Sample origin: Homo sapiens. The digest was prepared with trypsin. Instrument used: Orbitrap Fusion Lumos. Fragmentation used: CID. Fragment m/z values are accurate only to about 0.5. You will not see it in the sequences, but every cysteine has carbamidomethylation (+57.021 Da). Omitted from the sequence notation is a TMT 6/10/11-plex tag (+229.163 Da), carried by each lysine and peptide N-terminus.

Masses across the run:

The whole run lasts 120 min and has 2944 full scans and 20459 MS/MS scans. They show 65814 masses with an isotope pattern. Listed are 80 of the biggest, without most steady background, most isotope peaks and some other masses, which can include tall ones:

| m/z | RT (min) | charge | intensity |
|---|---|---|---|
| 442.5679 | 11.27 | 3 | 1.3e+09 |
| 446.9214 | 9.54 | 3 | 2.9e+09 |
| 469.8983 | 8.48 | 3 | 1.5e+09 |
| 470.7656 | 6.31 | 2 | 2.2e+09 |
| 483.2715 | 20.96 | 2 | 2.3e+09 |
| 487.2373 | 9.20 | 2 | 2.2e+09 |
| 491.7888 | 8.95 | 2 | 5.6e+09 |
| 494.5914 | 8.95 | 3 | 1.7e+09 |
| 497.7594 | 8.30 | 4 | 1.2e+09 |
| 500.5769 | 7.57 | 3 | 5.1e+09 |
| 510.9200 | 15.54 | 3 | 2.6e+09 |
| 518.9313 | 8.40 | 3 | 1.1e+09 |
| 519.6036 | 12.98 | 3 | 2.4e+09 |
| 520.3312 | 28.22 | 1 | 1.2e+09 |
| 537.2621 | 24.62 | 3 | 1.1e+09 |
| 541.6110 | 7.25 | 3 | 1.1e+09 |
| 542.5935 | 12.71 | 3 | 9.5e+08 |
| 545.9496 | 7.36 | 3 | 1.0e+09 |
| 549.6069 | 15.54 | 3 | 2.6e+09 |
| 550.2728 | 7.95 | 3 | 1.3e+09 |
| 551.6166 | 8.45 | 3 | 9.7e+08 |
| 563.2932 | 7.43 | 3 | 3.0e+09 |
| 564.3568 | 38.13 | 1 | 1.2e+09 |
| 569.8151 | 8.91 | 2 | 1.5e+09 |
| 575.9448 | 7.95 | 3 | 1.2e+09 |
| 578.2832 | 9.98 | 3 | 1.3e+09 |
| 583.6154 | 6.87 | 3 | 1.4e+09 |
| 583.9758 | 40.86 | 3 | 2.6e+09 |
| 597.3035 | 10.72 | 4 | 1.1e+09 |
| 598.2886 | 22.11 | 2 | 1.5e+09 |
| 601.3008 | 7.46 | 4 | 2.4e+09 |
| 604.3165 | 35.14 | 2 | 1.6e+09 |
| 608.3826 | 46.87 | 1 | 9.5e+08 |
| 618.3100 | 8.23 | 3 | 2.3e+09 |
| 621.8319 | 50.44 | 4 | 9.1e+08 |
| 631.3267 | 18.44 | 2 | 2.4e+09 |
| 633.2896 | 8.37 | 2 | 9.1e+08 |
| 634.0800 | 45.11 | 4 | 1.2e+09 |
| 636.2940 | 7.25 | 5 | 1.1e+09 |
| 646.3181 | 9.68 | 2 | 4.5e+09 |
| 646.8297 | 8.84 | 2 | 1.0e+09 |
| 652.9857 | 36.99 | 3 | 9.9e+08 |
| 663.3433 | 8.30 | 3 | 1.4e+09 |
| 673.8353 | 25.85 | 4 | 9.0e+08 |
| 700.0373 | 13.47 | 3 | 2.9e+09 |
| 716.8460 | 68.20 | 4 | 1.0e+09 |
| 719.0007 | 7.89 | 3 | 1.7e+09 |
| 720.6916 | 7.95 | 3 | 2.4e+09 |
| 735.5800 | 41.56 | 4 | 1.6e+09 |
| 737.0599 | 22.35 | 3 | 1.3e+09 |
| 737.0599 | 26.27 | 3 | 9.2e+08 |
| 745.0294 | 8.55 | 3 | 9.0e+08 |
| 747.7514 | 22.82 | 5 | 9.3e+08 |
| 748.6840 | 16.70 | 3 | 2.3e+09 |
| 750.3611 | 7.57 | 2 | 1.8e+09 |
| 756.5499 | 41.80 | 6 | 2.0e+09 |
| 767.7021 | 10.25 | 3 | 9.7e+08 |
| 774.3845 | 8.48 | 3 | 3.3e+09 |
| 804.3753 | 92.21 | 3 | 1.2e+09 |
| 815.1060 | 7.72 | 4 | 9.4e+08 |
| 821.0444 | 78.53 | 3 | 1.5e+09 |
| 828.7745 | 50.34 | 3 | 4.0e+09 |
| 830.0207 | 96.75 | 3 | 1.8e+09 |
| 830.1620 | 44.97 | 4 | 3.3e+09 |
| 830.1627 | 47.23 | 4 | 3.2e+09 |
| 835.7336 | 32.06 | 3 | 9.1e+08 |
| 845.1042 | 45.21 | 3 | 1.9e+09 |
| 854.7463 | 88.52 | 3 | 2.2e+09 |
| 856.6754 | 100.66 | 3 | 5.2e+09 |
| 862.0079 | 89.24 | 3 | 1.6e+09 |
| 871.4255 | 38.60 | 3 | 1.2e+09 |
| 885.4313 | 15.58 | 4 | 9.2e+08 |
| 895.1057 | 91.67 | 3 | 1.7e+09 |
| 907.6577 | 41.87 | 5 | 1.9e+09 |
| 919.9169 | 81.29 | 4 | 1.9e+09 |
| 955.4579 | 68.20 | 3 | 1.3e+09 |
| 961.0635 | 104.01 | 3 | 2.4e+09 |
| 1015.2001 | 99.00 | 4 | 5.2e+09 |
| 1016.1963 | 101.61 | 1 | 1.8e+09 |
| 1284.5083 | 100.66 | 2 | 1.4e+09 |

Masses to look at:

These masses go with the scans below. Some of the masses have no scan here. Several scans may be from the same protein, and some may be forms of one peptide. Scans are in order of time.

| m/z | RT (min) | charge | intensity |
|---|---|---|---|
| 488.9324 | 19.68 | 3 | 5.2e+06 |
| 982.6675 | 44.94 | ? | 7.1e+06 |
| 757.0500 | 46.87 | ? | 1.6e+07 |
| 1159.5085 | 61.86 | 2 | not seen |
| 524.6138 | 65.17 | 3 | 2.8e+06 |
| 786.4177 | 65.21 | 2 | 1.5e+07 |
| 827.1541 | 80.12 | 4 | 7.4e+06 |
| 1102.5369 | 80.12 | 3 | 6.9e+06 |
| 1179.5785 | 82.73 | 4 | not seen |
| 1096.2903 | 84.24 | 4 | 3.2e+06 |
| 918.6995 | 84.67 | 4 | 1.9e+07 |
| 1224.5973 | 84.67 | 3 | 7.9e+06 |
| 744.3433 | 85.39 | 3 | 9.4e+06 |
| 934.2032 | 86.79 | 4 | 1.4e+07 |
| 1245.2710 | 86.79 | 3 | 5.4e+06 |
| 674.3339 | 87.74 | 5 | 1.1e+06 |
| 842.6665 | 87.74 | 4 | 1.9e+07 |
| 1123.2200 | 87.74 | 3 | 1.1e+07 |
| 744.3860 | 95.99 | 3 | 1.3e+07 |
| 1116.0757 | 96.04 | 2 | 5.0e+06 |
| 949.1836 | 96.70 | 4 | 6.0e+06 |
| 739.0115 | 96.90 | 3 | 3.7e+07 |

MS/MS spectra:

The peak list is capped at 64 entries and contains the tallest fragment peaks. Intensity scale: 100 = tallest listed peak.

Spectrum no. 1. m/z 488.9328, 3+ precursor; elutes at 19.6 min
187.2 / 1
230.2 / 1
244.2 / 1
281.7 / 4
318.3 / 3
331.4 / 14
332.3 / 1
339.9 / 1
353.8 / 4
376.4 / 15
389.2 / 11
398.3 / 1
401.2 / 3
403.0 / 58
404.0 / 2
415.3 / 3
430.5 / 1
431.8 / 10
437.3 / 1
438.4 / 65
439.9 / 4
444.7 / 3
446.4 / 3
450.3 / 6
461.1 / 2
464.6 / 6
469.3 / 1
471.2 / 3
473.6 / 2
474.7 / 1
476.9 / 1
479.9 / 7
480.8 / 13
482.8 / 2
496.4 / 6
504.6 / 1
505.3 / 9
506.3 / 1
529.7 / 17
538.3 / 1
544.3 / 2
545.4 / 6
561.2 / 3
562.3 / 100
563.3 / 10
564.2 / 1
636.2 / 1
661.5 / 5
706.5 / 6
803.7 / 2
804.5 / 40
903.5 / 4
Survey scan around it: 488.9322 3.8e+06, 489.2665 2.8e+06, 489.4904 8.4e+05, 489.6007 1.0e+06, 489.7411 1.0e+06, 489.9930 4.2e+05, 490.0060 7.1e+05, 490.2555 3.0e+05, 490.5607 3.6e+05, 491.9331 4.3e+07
What each peak is: -
ID: none found

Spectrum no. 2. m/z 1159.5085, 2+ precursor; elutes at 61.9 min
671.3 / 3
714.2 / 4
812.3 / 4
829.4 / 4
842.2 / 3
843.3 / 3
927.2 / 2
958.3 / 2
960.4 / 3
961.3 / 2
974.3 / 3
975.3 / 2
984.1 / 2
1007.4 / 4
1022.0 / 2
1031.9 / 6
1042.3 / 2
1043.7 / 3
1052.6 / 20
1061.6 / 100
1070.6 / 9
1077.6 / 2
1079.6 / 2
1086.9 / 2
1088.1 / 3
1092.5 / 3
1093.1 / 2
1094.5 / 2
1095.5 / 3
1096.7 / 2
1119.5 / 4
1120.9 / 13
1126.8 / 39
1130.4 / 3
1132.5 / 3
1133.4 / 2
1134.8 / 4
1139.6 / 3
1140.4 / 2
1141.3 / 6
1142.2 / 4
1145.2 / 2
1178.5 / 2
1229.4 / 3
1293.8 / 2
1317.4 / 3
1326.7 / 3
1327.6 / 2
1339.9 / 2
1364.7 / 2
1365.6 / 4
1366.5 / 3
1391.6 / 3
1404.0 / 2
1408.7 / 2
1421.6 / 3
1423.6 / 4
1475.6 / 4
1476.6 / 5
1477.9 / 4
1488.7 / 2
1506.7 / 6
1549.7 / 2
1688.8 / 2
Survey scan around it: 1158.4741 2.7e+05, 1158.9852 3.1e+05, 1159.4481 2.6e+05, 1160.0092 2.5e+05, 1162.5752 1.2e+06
What each peak is: 812.3 [y6]; 1042.3 [y8]; 671.3 [b4]; 1391.6 [b10]; 1506.7 [b11]; 714.2 [y6-H3PO4]; 829.4 [y7-H3PO4]; 1549.7 [y13-H3PO4]; 1077.6 [b8-H3PO4]; 1178.5 [b9-H3PO4]; 1293.8 [b10-H3PO4]; 1408.7 [b11-H3PO4]; 1488.7 [b11-H2O]; 1688.8 [b13-H3PO4]
ID: DNLVS[Phospho]SIHTDDS[Phospho]LEVER (confidence 30%); alternatively DNLVSSIHT[Phospho]DDS[Phospho]LEVER (confidence 30%); alternatively DNLVSS[Phospho]IHTDDS[Phospho]LEVER (confidence 30%)
Protein: Zinc finger MYM-type protein 4 (ZMYM4, Q5VZL5)

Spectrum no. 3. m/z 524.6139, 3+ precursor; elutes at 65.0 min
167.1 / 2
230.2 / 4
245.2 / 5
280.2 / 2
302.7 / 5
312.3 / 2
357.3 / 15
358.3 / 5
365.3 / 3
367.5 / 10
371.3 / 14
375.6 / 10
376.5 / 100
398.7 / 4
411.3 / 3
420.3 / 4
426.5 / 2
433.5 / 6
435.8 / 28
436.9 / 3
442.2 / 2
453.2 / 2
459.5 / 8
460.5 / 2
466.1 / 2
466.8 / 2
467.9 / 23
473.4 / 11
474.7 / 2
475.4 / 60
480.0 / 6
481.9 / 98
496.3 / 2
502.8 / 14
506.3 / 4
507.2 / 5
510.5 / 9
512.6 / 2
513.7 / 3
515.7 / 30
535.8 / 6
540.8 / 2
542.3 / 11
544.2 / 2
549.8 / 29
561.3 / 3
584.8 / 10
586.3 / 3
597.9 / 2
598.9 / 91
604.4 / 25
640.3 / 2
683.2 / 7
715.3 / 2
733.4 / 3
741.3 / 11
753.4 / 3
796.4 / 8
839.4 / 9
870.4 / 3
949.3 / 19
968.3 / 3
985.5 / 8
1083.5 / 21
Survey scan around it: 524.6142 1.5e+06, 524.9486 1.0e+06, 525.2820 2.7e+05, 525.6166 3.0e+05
What each peak is: 376.5 [y1]; 604.4 [y3]; 733.4 [y4]; 367.5 [y4++]; 507.2 [y6++]; 839.4 [b5]; 420.3 [b5++]; 1083.5 [b7]; 542.3 [b7++]; 598.9 [b8++]; 371.3 [b5-H3PO4++]; 435.8 [b6-H3PO4++]; 985.5 [b7-H3PO4]; 549.8 [b8-H3PO4++]
ID: VTES[Phospho]IEDIK (confidence 90%); alternatively VT[Phospho]ESIEDIK (confidence 10%)
Protein: Zinc finger MYM-type protein 4 (ZMYM4, Q5VZL5)

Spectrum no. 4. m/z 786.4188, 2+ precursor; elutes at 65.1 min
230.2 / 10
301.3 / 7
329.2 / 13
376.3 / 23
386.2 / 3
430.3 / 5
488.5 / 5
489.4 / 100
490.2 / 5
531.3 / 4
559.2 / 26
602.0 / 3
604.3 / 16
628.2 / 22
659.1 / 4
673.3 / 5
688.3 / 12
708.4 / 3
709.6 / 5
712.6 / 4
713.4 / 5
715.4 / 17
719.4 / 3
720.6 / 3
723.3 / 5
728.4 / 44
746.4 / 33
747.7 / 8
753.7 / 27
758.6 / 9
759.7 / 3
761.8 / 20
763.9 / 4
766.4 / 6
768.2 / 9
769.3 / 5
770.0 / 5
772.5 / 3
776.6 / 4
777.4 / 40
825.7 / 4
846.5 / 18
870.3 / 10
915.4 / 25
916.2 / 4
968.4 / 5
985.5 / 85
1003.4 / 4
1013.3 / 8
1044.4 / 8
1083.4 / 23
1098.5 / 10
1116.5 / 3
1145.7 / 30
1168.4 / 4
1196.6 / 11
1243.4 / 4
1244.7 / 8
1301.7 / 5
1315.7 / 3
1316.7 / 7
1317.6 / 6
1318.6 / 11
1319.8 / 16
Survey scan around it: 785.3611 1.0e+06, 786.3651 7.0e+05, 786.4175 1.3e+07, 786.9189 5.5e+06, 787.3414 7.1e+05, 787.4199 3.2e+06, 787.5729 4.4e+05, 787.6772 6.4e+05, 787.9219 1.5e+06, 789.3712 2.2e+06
Same neutral mass as scan 3, in a different charge state and at about the same time. Recurring here: scan 3's b7, y1 and y3.
What each peak is: 376.3 [y1]; 489.4 [y2]; 604.3 [y3]; 846.5 [y5]; 329.2 [b1]; 430.3 [b2]; 559.2 [b3]; 968.4 [b6]; 1083.4 [b7]; 1196.6 [b8]; 715.4 [y4-H2O]; 915.4 [y6-H3PO4]; 1044.4 [y7-H3PO4]; 1145.7 [y8-H3PO4]; 628.2 [b4-H3PO4]; 708.4 [b4-H2O]; 870.3 [b6-H3PO4]; 985.5 [b7-H3PO4]; 1098.5 [b8-H3PO4]; 301.3 [a1]; 531.3 [a3]; 777.4 [prec-H2O++]; 490.2 [y2 M+1]; 916.2 [y6-H3PO4 M+1]
ID: VTES[Phospho]IEDIK (confidence 99%)
Protein: Zinc finger MYM-type protein 4 (ZMYM4, Q5VZL5)

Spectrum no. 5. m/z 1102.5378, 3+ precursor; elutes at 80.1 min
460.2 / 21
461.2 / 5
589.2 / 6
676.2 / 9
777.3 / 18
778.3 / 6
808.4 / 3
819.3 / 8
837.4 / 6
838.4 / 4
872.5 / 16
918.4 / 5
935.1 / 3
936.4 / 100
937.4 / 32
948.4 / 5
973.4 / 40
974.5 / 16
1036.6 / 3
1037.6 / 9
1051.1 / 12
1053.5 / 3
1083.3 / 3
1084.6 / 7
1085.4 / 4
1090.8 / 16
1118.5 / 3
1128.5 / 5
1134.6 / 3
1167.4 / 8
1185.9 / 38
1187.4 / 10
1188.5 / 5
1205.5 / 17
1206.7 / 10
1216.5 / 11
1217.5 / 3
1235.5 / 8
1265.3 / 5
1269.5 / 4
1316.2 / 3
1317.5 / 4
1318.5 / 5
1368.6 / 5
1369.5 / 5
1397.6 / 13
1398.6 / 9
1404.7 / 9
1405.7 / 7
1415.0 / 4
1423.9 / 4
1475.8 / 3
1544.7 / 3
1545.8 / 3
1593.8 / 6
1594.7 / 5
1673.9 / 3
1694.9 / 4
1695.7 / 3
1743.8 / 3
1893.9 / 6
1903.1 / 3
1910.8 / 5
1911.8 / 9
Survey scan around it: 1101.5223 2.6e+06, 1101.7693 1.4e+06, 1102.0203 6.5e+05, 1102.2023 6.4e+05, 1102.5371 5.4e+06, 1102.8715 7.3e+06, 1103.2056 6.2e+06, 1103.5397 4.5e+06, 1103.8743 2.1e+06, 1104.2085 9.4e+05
What each peak is: 460.2 [y4]; 589.2 [y5]; 676.2 [y6]; 777.3 [y7]; 973.4 [y9]; 1216.5 [y11]; 1317.5 [y12]; 1404.7 [y13]; 1475.8 [y14]; 1051.1 [y20++]; 1185.9 [y23++]; 1235.5 [y24++]; 837.4 [b5]; 936.4 [b6]; 1134.6 [b8]; 1205.5 [b9]; 1544.7 [b12]; 1743.8 [b14]; 1265.3 [b22++]; 808.4 [y16-H2O++]; 819.3 [b5-H2O]; 918.4 [b6-H2O]; 1187.4 [b9-H2O]; 872.5 [b14++ or y17-H2O++]; 461.2 [y4 M+1]; 778.3 [y7 M+1]; 937.4 [b6 M+1]; 974.5 [y9 M+1]; 1188.5 [b9-H2O M+1]; 1206.7 [b9 M+1]; 1217.5 [y11 M+1]; 1405.7 [y13 M+1]; 1545.8 [b12 M+1]
ID: T[Phospho]PETVVPTAPELQASASTDQPVTSEPTSR (confidence 90%); alternatively TPET[Phospho]VVPTAPELQASASTDQPVTSEPTSR (confidence 10%)
Protein: Mediator of DNA damage checkpoint protein 1 (MDC1, Q14676)

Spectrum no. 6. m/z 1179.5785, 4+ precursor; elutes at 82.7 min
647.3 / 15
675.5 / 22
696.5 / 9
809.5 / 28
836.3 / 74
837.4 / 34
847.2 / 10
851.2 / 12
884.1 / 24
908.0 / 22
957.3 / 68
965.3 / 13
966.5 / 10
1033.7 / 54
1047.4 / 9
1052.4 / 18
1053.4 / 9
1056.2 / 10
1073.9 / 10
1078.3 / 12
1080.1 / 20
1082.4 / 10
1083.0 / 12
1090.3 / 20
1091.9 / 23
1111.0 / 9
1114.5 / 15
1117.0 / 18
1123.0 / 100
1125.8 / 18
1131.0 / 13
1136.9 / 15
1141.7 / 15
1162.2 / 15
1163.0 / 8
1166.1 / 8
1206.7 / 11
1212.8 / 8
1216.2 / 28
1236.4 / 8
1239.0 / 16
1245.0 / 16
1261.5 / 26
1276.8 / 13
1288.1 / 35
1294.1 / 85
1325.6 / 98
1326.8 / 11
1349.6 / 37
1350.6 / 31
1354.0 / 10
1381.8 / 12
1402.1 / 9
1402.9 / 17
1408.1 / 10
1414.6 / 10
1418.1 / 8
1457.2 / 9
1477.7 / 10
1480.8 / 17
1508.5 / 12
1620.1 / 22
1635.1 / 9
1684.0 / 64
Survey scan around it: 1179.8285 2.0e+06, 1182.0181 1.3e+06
What each peak is: 836.3 [y7]; 965.3 [y8]; 1052.4 [y9]; 1349.6 [y12]; 675.5 [y12++]; 1477.7 [y13]; 1033.7 [y19++]; 1402.1 [y26++]; 1288.1 [y33+++]; 957.3 [b12++]; 1056.2 [b14++]; 1325.6 [b19++]; 1080.1 [b25+++]; 647.3 [b7-H3PO4++]; 837.4 [y7 M+1]; 1053.4 [y9 M+1]; 1350.6 [y12 M+1]
ID: NRSS[Phospho]VKT[Phospho]PEPVVPTAPELQPSTSTDQPVTSEPTYQATR isolated at M+1 (confidence 25%); alternatively NRS[Phospho]SVKT[Phospho]PEPVVPTAPELQPSTSTDQPVTSEPTYQATR isolated at M+1 (confidence 25%); alternatively NRS[Phospho]SVKT[Phospho]PEPVVPTAPELQ[Deamidated]PSTSTDQPVTSEPTYQATR (confidence 15%); alternatively NRS[Phospho]S[Phospho]VKTPEPVVPTAPELQPSTSTDQPVTSEPTYQATR isolated at M+1 (confidence 15%)
Protein: Mediator of DNA damage checkpoint protein 1 (MDC1, Q14676), if the peptide is right

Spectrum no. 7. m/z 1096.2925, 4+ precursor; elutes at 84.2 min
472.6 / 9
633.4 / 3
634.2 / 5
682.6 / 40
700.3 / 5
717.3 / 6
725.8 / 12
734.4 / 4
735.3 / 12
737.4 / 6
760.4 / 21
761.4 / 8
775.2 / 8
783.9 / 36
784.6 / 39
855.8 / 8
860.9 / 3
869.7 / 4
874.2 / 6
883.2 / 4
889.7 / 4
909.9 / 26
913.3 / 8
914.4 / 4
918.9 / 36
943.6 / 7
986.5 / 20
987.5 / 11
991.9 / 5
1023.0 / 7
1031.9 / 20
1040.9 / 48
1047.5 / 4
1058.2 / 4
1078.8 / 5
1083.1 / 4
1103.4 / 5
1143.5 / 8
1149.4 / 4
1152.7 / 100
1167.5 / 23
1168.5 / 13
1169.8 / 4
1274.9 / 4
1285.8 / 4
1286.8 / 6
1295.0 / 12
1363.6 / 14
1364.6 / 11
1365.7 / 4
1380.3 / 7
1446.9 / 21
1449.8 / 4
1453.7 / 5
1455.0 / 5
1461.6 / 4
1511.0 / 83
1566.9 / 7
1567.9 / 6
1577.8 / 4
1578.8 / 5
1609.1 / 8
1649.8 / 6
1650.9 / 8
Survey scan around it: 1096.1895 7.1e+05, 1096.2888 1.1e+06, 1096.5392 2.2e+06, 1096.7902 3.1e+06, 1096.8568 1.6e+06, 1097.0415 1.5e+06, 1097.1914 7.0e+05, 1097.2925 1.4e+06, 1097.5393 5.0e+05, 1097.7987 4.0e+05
What each peak is: 760.4 [y7]; 986.5 [y9]; 1167.5 [y10]; 1363.6 [y12]; 682.6 [y12++]; 1040.9 [y19++]; 734.4 [b9++]; 1566.9 [b10]; 883.2 [b12++]; 918.9 [b13++]; 1295.0 [b20++]; 1149.4 [y10-H2O]; 633.4 [y12-H3PO4++]; 943.6 [b5-H3PO4]; 472.6 [b5-H3PO4++]; 1169.8 [b7-H3PO4]; 735.3 [b10-H3PO4++]; 869.7 [b13-H3PO4++]; 1103.4 [b17-H3PO4++]; 1461.6 [b24-H3PO4++]; 1649.8 [b27-H3PO4++]; 783.9 [b10++ or b11-H3PO4++]; 761.4 [y7 M+1]; 987.5 [y9 M+1]; 1364.6 [y12 M+1]; 1567.9 [b10 M+1]
ID: SSVKT[Phospho]PETVVPTAPELQPSTSTDQPVT[Phospho]PEPTSQATR (confidence 50%); alternatively S[Phospho]SVKTPETVVPTAPELQPSTSTDQPVT[Phospho]PEPTSQATR (confidence 20%); alternatively SS[Phospho]VKTPETVVPTAPELQPSTSTDQPVT[Phospho]PEPTSQATR (confidence 20%)
Protein: Mediator of DNA damage checkpoint protein 1 (MDC1, Q14676)

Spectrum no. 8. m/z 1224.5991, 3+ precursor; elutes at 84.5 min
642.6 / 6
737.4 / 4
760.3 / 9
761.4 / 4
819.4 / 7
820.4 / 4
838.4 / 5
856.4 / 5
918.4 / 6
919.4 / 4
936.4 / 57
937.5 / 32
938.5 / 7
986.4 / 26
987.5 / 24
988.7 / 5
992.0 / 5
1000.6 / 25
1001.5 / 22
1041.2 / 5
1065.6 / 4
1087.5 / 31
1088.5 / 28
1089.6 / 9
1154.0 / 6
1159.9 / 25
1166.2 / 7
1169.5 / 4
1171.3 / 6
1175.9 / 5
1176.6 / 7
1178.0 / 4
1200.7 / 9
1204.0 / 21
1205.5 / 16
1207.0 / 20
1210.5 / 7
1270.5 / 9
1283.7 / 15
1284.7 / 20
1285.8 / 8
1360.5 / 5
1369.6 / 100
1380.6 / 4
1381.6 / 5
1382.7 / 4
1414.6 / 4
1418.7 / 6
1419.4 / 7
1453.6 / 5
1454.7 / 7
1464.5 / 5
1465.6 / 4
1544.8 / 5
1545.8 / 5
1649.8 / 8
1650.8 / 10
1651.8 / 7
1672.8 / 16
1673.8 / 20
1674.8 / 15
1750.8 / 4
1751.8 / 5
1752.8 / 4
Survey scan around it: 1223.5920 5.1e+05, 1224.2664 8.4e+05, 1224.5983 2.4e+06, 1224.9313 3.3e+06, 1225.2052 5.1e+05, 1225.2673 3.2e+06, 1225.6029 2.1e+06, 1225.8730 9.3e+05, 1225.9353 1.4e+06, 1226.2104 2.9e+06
What each peak is: 760.3 [y7]; 986.4 [y9]; 1087.5 [y10]; 1283.7 [y12]; 1000.6 [y19++]; 936.4 [b6]; 1205.5 [b9]; 1544.8 [b12]; 1672.8 [b13]; 1169.5 [y11-NH3]; 819.4 [b5-H2O]; 838.4 [b6-H3PO4]; 918.4 [b6-H2O]; 1751.8 [b14-H2O]; 1649.8 [b30-H3PO4++]; 761.4 [y7 M+1]; 820.4 [b5-H2O M+1]; 919.4 [b6-H2O M+1]; 937.5 [b6 M+1]; 1545.8 [b12 M+1]; 1673.8 [b13 M+1]
ID: T[Phospho]PETVVPTAPELQPSTSTDQPVTPEPTSQATR (confidence 75%); alternatively TPET[Phospho]VVPTAPELQPSTSTDQPVTPEPTSQATR (confidence 10%)
Protein: Mediator of DNA damage checkpoint protein 1 (MDC1, Q14676)

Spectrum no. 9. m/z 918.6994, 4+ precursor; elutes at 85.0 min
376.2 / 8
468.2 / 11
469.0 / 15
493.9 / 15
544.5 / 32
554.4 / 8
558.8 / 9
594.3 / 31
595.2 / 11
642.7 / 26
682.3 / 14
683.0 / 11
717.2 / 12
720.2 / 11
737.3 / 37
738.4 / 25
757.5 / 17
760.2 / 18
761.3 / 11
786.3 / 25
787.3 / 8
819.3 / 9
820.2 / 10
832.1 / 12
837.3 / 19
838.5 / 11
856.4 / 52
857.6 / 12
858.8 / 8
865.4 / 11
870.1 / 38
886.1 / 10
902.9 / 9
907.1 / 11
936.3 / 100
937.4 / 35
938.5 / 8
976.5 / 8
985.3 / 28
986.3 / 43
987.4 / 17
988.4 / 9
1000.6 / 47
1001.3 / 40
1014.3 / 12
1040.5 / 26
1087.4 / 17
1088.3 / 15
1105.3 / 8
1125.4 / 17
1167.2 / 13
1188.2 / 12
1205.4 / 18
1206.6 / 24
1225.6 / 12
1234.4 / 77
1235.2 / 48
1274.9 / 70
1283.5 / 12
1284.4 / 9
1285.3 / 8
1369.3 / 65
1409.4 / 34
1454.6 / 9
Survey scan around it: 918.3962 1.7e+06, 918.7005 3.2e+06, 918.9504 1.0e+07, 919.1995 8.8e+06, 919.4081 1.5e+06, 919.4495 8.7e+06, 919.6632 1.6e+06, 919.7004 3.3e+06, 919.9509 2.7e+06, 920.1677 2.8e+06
What each peak is: 760.2 [y7]; 986.3 [y9]; 1087.4 [y10]; 1283.5 [y12]; 1000.6 [y19++]; 837.3 [b5]; 936.3 [b6]; 1205.4 [b9]; 720.2 [b4-H2O]; 1234.4 [y23++ or b21-H2O++]; 761.3 [y7 M+1]; 937.4 [b6 M+1]; 987.4 [y9 M+1]; 1088.3 [y10 M+1]; 1284.4 [y12 M+1]
ID: T[Phospho]PETVVPTAPELQPSTSTDQPVTPEPTSQATR (confidence 80%); alternatively TPET[Phospho]VVPTAPELQPSTSTDQPVTPEPTSQATR (confidence 5%)
Protein: Mediator of DNA damage checkpoint protein 1 (MDC1, Q14676)

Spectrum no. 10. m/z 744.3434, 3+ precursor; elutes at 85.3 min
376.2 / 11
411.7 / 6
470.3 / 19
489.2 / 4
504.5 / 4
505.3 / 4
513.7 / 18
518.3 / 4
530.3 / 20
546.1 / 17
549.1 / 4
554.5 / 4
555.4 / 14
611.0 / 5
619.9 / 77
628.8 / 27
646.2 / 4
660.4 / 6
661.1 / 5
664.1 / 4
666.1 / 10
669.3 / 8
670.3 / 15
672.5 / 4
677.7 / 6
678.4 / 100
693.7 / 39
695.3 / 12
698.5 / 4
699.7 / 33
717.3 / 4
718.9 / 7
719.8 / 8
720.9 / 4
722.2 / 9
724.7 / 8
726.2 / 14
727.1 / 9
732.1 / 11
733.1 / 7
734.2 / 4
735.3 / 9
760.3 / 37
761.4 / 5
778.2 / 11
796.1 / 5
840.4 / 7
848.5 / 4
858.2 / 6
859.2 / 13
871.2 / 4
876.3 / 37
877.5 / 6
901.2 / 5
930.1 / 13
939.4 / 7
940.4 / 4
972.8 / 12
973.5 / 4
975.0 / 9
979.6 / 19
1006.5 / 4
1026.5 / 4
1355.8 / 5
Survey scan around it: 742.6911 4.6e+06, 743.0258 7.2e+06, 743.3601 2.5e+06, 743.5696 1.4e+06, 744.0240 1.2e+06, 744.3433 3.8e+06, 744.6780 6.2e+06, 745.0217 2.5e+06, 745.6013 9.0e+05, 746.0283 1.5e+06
What each peak is: 876.3 [y7]; 840.4 [b6]; 939.4 [b7]; 470.3 [b7++]; 1026.5 [b8]; 628.8 [b10++]; 1355.8 [b11]; 678.4 [b11++]; 972.8 [b16++]; 778.2 [y7-H3PO4]; 1006.5 [y9-H3PO4]; 555.4 [b9-H2O++]; 619.9 [b10-H2O++]; 940.4 [b7 M+1]
ID: LAVPTEVSTEVPEM[Oxidation]DTS[Phospho]T (confidence 75%); alternatively LAVPTEVSTEVPEM[Oxidation]DT[Phospho]ST (confidence 10%)
Protein: Zinc finger protein 593 (ZNF593, O00488)

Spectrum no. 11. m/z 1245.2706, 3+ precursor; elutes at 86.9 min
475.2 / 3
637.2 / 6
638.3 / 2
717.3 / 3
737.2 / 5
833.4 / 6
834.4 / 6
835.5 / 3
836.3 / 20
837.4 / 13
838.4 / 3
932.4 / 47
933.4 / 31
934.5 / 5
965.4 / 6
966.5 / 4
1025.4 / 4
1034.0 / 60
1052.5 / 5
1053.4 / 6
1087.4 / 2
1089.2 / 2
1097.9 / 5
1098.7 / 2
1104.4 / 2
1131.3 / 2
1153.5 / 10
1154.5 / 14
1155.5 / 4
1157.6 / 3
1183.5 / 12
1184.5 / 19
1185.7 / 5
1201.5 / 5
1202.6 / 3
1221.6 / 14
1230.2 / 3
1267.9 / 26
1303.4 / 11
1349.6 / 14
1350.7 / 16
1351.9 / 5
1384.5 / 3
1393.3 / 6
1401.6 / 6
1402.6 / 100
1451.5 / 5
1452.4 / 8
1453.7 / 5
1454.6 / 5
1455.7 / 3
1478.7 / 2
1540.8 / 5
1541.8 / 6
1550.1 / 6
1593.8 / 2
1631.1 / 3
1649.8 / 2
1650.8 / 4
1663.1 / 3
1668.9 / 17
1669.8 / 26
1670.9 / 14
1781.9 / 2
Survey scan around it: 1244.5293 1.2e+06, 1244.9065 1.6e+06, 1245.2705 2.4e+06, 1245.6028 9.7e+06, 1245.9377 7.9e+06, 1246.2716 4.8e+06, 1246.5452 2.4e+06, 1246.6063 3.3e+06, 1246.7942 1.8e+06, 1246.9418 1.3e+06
What each peak is: 475.2 [y4]; 836.3 [y7]; 965.4 [y8]; 1052.5 [y9]; 1153.5 [y10]; 1349.6 [y12]; 1154.5 [y21++]; 1401.6 [y26++]; 637.2 [b3]; 833.4 [b5]; 932.4 [b6]; 1201.5 [b9]; 1540.8 [b12]; 1668.9 [b13]; 834.4 [b6-H3PO4]; 1183.5 [b9-H2O]; 1650.8 [b13-H2O]; 835.5 [b6-H3PO4 M+1]; 837.4 [y7 M+1]; 933.4 [b6 M+1]; 966.5 [y8 M+1]; 1202.6 [b9 M+1]; 1541.8 [b12 M+1]
ID: T[Phospho]PEPVVPTAPELQPSTSTDQPVTSEPTYQATR (confidence 90%)
Protein: Mediator of DNA damage checkpoint protein 1 (MDC1, Q14676)

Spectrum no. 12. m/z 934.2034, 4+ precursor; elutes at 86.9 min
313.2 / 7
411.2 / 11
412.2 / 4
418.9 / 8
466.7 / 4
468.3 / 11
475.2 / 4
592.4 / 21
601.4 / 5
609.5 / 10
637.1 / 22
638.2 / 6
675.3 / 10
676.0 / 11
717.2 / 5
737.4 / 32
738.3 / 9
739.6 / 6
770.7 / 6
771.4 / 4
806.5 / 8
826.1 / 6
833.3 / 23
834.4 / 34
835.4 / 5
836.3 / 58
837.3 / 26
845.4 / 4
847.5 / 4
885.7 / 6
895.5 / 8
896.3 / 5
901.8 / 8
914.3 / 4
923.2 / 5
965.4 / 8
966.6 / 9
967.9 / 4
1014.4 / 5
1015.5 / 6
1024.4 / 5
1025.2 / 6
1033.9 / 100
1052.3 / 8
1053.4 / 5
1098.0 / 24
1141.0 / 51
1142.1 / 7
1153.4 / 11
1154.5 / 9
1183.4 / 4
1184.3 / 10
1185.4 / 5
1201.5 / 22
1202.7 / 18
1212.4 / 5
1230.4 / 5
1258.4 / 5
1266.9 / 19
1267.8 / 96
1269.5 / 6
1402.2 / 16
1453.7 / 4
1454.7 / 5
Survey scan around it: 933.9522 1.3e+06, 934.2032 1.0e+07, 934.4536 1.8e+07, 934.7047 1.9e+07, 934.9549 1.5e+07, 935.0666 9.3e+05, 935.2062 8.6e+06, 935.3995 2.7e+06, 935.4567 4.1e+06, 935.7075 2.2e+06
The same neutral mass as scan 11, at another charge and at about the same time. Shared peaks include scan 11's b3, b5, b9, y4, y7, y8, y9 and y10.
What each peak is: 475.2 [y4]; 836.3 [y7]; 965.4 [y8]; 1052.3 [y9]; 1153.4 [y10]; 675.3 [y12++]; 1033.9 [y19++]; 1266.9 [y23++]; 411.2 [b1]; 637.1 [b3]; 833.3 [b5]; 1201.5 [b9]; 1024.4 [y19-H2O++]; 834.4 [b6-H3PO4]; 914.3 [b6-H2O]; 412.2 [b1 M+1]; 835.4 [b6-H3PO4 M+1]; 837.3 [y7 M+1]; 1053.4 [y9 M+1]; 1154.5 [y10 M+1]
ID: T[Phospho]PEPVVPTAPELQPSTSTDQPVTSEPTYQATR (confidence 99%)
Protein: Mediator of DNA damage checkpoint protein 1 (MDC1, Q14676)

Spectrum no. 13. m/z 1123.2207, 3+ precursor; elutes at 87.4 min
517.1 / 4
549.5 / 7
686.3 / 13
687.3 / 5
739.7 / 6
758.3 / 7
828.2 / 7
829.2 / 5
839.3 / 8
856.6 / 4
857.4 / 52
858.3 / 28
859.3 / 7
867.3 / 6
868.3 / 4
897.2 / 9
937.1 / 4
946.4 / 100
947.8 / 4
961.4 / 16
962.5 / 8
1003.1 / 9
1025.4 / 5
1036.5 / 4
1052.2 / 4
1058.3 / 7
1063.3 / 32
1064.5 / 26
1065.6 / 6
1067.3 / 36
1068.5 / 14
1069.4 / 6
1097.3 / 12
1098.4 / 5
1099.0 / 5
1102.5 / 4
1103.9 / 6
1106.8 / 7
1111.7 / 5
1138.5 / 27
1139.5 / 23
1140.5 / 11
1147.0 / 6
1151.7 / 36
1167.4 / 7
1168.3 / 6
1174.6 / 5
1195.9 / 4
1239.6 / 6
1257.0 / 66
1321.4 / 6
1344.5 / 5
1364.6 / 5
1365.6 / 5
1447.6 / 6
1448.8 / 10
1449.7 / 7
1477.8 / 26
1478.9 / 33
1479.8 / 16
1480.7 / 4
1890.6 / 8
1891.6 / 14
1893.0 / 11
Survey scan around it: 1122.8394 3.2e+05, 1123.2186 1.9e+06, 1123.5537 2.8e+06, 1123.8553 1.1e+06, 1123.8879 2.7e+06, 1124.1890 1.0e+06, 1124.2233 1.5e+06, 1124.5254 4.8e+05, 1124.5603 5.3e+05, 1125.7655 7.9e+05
What each peak is: 686.3 [y6]; 867.3 [y7]; 1063.3 [y9]; 946.4 [y17++]; 1067.3 [y19++]; 758.3 [b5]; 857.4 [b6]; 1138.5 [b9]; 1364.6 [b11]; 1477.8 [b12]; 1102.5 [y21-H3PO4++]; 1257.0 [y24-H3PO4++]; 839.3 [b6-H2O]; 897.2 [y17-H3PO4++ or y16++]; 687.3 [y6 M+1]; 858.3 [b6 M+1]; 1064.5 [y9 M+1]; 1139.5 [b9 M+1]; 1365.6 [b11 M+1]
ID: NPESTVPIAPELPPSTSTEQPVT[Phospho]PEPTSR (confidence 80%)
Protein: Mediator of DNA damage checkpoint protein 1 (MDC1, Q14676), if the peptide is right

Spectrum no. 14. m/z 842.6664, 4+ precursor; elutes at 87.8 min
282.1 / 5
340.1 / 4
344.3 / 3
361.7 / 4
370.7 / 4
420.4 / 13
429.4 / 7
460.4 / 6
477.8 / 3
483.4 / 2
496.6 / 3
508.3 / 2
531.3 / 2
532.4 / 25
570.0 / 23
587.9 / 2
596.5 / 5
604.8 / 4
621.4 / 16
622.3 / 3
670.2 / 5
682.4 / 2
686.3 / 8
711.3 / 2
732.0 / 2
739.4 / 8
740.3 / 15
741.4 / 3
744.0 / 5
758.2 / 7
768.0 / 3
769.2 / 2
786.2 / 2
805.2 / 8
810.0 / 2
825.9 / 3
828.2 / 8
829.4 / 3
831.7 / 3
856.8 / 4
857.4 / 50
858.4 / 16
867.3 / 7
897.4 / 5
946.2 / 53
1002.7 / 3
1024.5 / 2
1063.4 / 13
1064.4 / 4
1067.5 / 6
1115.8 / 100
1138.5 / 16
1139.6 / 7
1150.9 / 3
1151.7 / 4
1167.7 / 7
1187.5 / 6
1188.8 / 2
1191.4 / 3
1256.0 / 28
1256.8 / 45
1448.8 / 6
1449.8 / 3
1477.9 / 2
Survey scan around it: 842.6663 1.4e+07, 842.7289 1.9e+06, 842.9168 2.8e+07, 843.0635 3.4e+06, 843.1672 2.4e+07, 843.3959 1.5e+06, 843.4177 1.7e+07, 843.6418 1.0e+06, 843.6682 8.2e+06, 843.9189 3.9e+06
What each peak is: 686.3 [y6]; 867.3 [y7]; 1063.4 [y9]; 532.4 [y9++]; 1191.4 [y10]; 711.3 [y12++]; 805.2 [y14++]; 946.2 [y17++]; 1115.8 [y20++]; 1150.9 [y21++]; 1256.0 [y23++]; 344.3 [b1]; 758.2 [b5]; 857.4 [b6]; 1067.5 [b8]; 1138.5 [b9]; 739.4 [b12++]; 1024.5 [b18++]; 1256.8 [y24-H3PO4++]; 740.3 [b5-H2O]; 570.0 [b9++ or b3]; 741.4 [b5-H2O M+1]; 858.4 [b6 M+1]; 1064.4 [y9 M+1]; 1139.6 [b9 M+1]
ID: NPESTVPIAPELPPSTSTEQPVT[Phospho]PEPTSR (confidence 98%)
Protein: Mediator of DNA damage checkpoint protein 1 (MDC1, Q14676)

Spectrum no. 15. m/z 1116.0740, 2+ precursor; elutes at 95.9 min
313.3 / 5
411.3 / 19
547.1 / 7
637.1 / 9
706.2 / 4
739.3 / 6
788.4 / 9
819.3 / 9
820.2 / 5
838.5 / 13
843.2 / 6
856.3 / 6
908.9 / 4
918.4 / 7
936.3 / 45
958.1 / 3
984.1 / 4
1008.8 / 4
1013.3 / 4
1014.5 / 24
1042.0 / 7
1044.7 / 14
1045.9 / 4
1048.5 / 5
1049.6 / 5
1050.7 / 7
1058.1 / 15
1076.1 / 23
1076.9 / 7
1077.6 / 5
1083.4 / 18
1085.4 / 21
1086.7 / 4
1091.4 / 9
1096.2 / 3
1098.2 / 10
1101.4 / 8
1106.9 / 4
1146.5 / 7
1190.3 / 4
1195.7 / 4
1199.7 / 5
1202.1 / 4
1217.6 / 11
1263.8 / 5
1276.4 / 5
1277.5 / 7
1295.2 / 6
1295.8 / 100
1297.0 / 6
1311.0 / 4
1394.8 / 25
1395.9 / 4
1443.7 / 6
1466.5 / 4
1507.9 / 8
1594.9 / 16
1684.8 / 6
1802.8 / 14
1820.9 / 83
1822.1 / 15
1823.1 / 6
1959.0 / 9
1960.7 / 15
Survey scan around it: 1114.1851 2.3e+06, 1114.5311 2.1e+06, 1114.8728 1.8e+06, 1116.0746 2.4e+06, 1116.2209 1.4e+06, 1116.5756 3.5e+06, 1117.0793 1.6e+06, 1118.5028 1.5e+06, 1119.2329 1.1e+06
What each peak is: 547.1 [y5]; 788.4 [y7]; 1014.5 [y9]; 1085.4 [y10]; 1295.8 [y12]; 1394.8 [y13]; 1507.9 [y14]; 1594.9 [y15]; 1820.9 [y17]; 411.3 [b1]; 637.1 [b3]; 936.3 [b6]; 1146.5 [b8]; 1217.6 [b9]; 1443.7 [b11]; 1684.8 [b13]; 706.2 [b4-H2O]; 739.3 [b5-H3PO4]; 819.3 [b5-H2O]; 838.5 [b6-H3PO4]; 918.4 [b6-H2O]; 1048.5 [b8-H3PO4]; 1199.7 [b9-H2O]; 1959.0 [b17-H3PO4]; 820.2 [b5-H2O M+1]; 1395.9 [y13 M+1]; 1822.1 [y17 M+1]
ID: T[Phospho]PESIVPIAPELQPSTSR (confidence 99%)
Protein: Mediator of DNA damage checkpoint protein 1 (MDC1, Q14676)

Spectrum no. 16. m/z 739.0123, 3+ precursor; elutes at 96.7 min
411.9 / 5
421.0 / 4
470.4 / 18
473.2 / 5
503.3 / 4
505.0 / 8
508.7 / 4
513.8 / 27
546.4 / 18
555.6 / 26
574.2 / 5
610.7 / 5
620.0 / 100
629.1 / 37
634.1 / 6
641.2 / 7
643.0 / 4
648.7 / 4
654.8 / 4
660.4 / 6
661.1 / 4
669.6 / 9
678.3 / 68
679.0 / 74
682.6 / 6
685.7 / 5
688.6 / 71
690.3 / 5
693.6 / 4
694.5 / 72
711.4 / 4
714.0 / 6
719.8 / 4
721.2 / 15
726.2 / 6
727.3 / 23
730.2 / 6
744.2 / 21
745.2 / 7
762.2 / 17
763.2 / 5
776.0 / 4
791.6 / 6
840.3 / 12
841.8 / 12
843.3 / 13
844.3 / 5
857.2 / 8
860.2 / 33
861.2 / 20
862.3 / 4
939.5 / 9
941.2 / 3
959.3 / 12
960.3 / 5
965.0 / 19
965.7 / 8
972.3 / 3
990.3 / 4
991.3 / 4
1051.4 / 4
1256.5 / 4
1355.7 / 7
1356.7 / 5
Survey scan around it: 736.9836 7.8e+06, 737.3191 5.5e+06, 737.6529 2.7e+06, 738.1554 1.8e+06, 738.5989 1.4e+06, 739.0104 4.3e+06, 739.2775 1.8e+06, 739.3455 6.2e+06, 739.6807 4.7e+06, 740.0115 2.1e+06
What each peak is: 634.1 [y5]; 860.2 [y7]; 959.3 [y8]; 711.4 [b5]; 840.3 [b6]; 939.5 [b7]; 470.4 [b7++]; 513.8 [b8++]; 1256.5 [b10]; 629.1 [b10++]; 1355.7 [b11]; 678.3 [b11++]; 727.3 [b12++]; 857.2 [b14++]; 965.0 [b16++]; 762.2 [y7-H3PO4]; 941.2 [y8-H2O]; 990.3 [y9-H3PO4]; 620.0 [b10-H2O++]; 861.2 [y7 M+1]; 960.3 [y8 M+1]; 1356.7 [b11 M+1]
ID: LAVPTEVSTEVPEMDTS[Phospho]T (confidence 70%); alternatively LAVPTEVSTEVPEMDTST[Phospho] (confidence 25%)
Protein: Zinc finger protein 593 (ZNF593, O00488)

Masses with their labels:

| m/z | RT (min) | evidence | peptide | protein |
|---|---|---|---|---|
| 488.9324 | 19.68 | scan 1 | unlabelled | - |
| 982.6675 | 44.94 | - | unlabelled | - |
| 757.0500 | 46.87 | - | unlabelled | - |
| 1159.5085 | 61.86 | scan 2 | DNLVS[Phospho]SIHTDDS[Phospho]LEVER (site uncertain) | ZMYM4 |
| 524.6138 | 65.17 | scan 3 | VTES[Phospho]IEDIK (site uncertain) | ZMYM4 |
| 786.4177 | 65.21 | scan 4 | VTES[Phospho]IEDIK | ZMYM4 |
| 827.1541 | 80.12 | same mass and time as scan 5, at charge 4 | T[Phospho]PETVVPTAPELQASASTDQPVTSEPTSR (site uncertain) | MDC1 |
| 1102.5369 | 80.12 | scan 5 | T[Phospho]PETVVPTAPELQASASTDQPVTSEPTSR (site uncertain) | MDC1 |
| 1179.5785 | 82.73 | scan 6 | NRSS[Phospho]VKT[Phospho]PEPVVPTAPELQPSTSTDQPVTSEPTYQATR isolated at M+1 (only a guess) | MDC1, if the peptide is right |
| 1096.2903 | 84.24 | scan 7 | SSVKT[Phospho]PETVVPTAPELQPSTSTDQPVT[Phospho]PEPTSQATR (site uncertain) | MDC1 |
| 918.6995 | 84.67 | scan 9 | T[Phospho]PETVVPTAPELQPSTSTDQPVTPEPTSQATR (site uncertain) | MDC1 |
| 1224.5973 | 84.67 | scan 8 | T[Phospho]PETVVPTAPELQPSTSTDQPVTPEPTSQATR (site uncertain) | MDC1 |
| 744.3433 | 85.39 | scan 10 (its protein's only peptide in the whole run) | LAVPTEVSTEVPEM[Oxidation]DTS[Phospho]T (site uncertain) | ZNF593 (rests on one peptide) |
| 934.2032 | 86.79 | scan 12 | T[Phospho]PEPVVPTAPELQPSTSTDQPVTSEPTYQATR | MDC1 |
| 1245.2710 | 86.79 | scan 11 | T[Phospho]PEPVVPTAPELQPSTSTDQPVTSEPTYQATR | MDC1 |
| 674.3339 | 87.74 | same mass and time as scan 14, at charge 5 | NPESTVPIAPELPPSTSTEQPVT[Phospho]PEPTSR | MDC1 |
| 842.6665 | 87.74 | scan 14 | NPESTVPIAPELPPSTSTEQPVT[Phospho]PEPTSR | MDC1 |
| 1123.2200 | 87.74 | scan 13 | NPESTVPIAPELPPSTSTEQPVT[Phospho]PEPTSR (uncertain) | MDC1, if the peptide is right |
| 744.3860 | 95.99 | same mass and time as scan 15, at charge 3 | T[Phospho]PESIVPIAPELQPSTSR | MDC1 |
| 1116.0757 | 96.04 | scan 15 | T[Phospho]PESIVPIAPELQPSTSR | MDC1 |
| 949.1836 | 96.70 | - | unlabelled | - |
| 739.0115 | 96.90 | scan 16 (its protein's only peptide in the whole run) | LAVPTEVSTEVPEMDTS[Phospho]T (site uncertain) | ZNF593 (rests on one peptide) |

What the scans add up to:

- Scans 2, 3 and 4: 2 peptides of Zinc finger MYM-type protein 4 (ZMYM4, Q5VZL5). These scans cover residues 99-115 and 1027-1035 of its 1548 residues.
- Scans 5, 7, 8, 9, 11, 12, 14 and 15: 6 peptides of Mediator of DNA damage checkpoint protein 1 (MDC1, Q14676). These scans cover residues 1239-1270, 1362-1390, 1440-1475, 1485-1513 and 1567-1584 of its 2089 residues. Scans 6 and 13 may belong here too.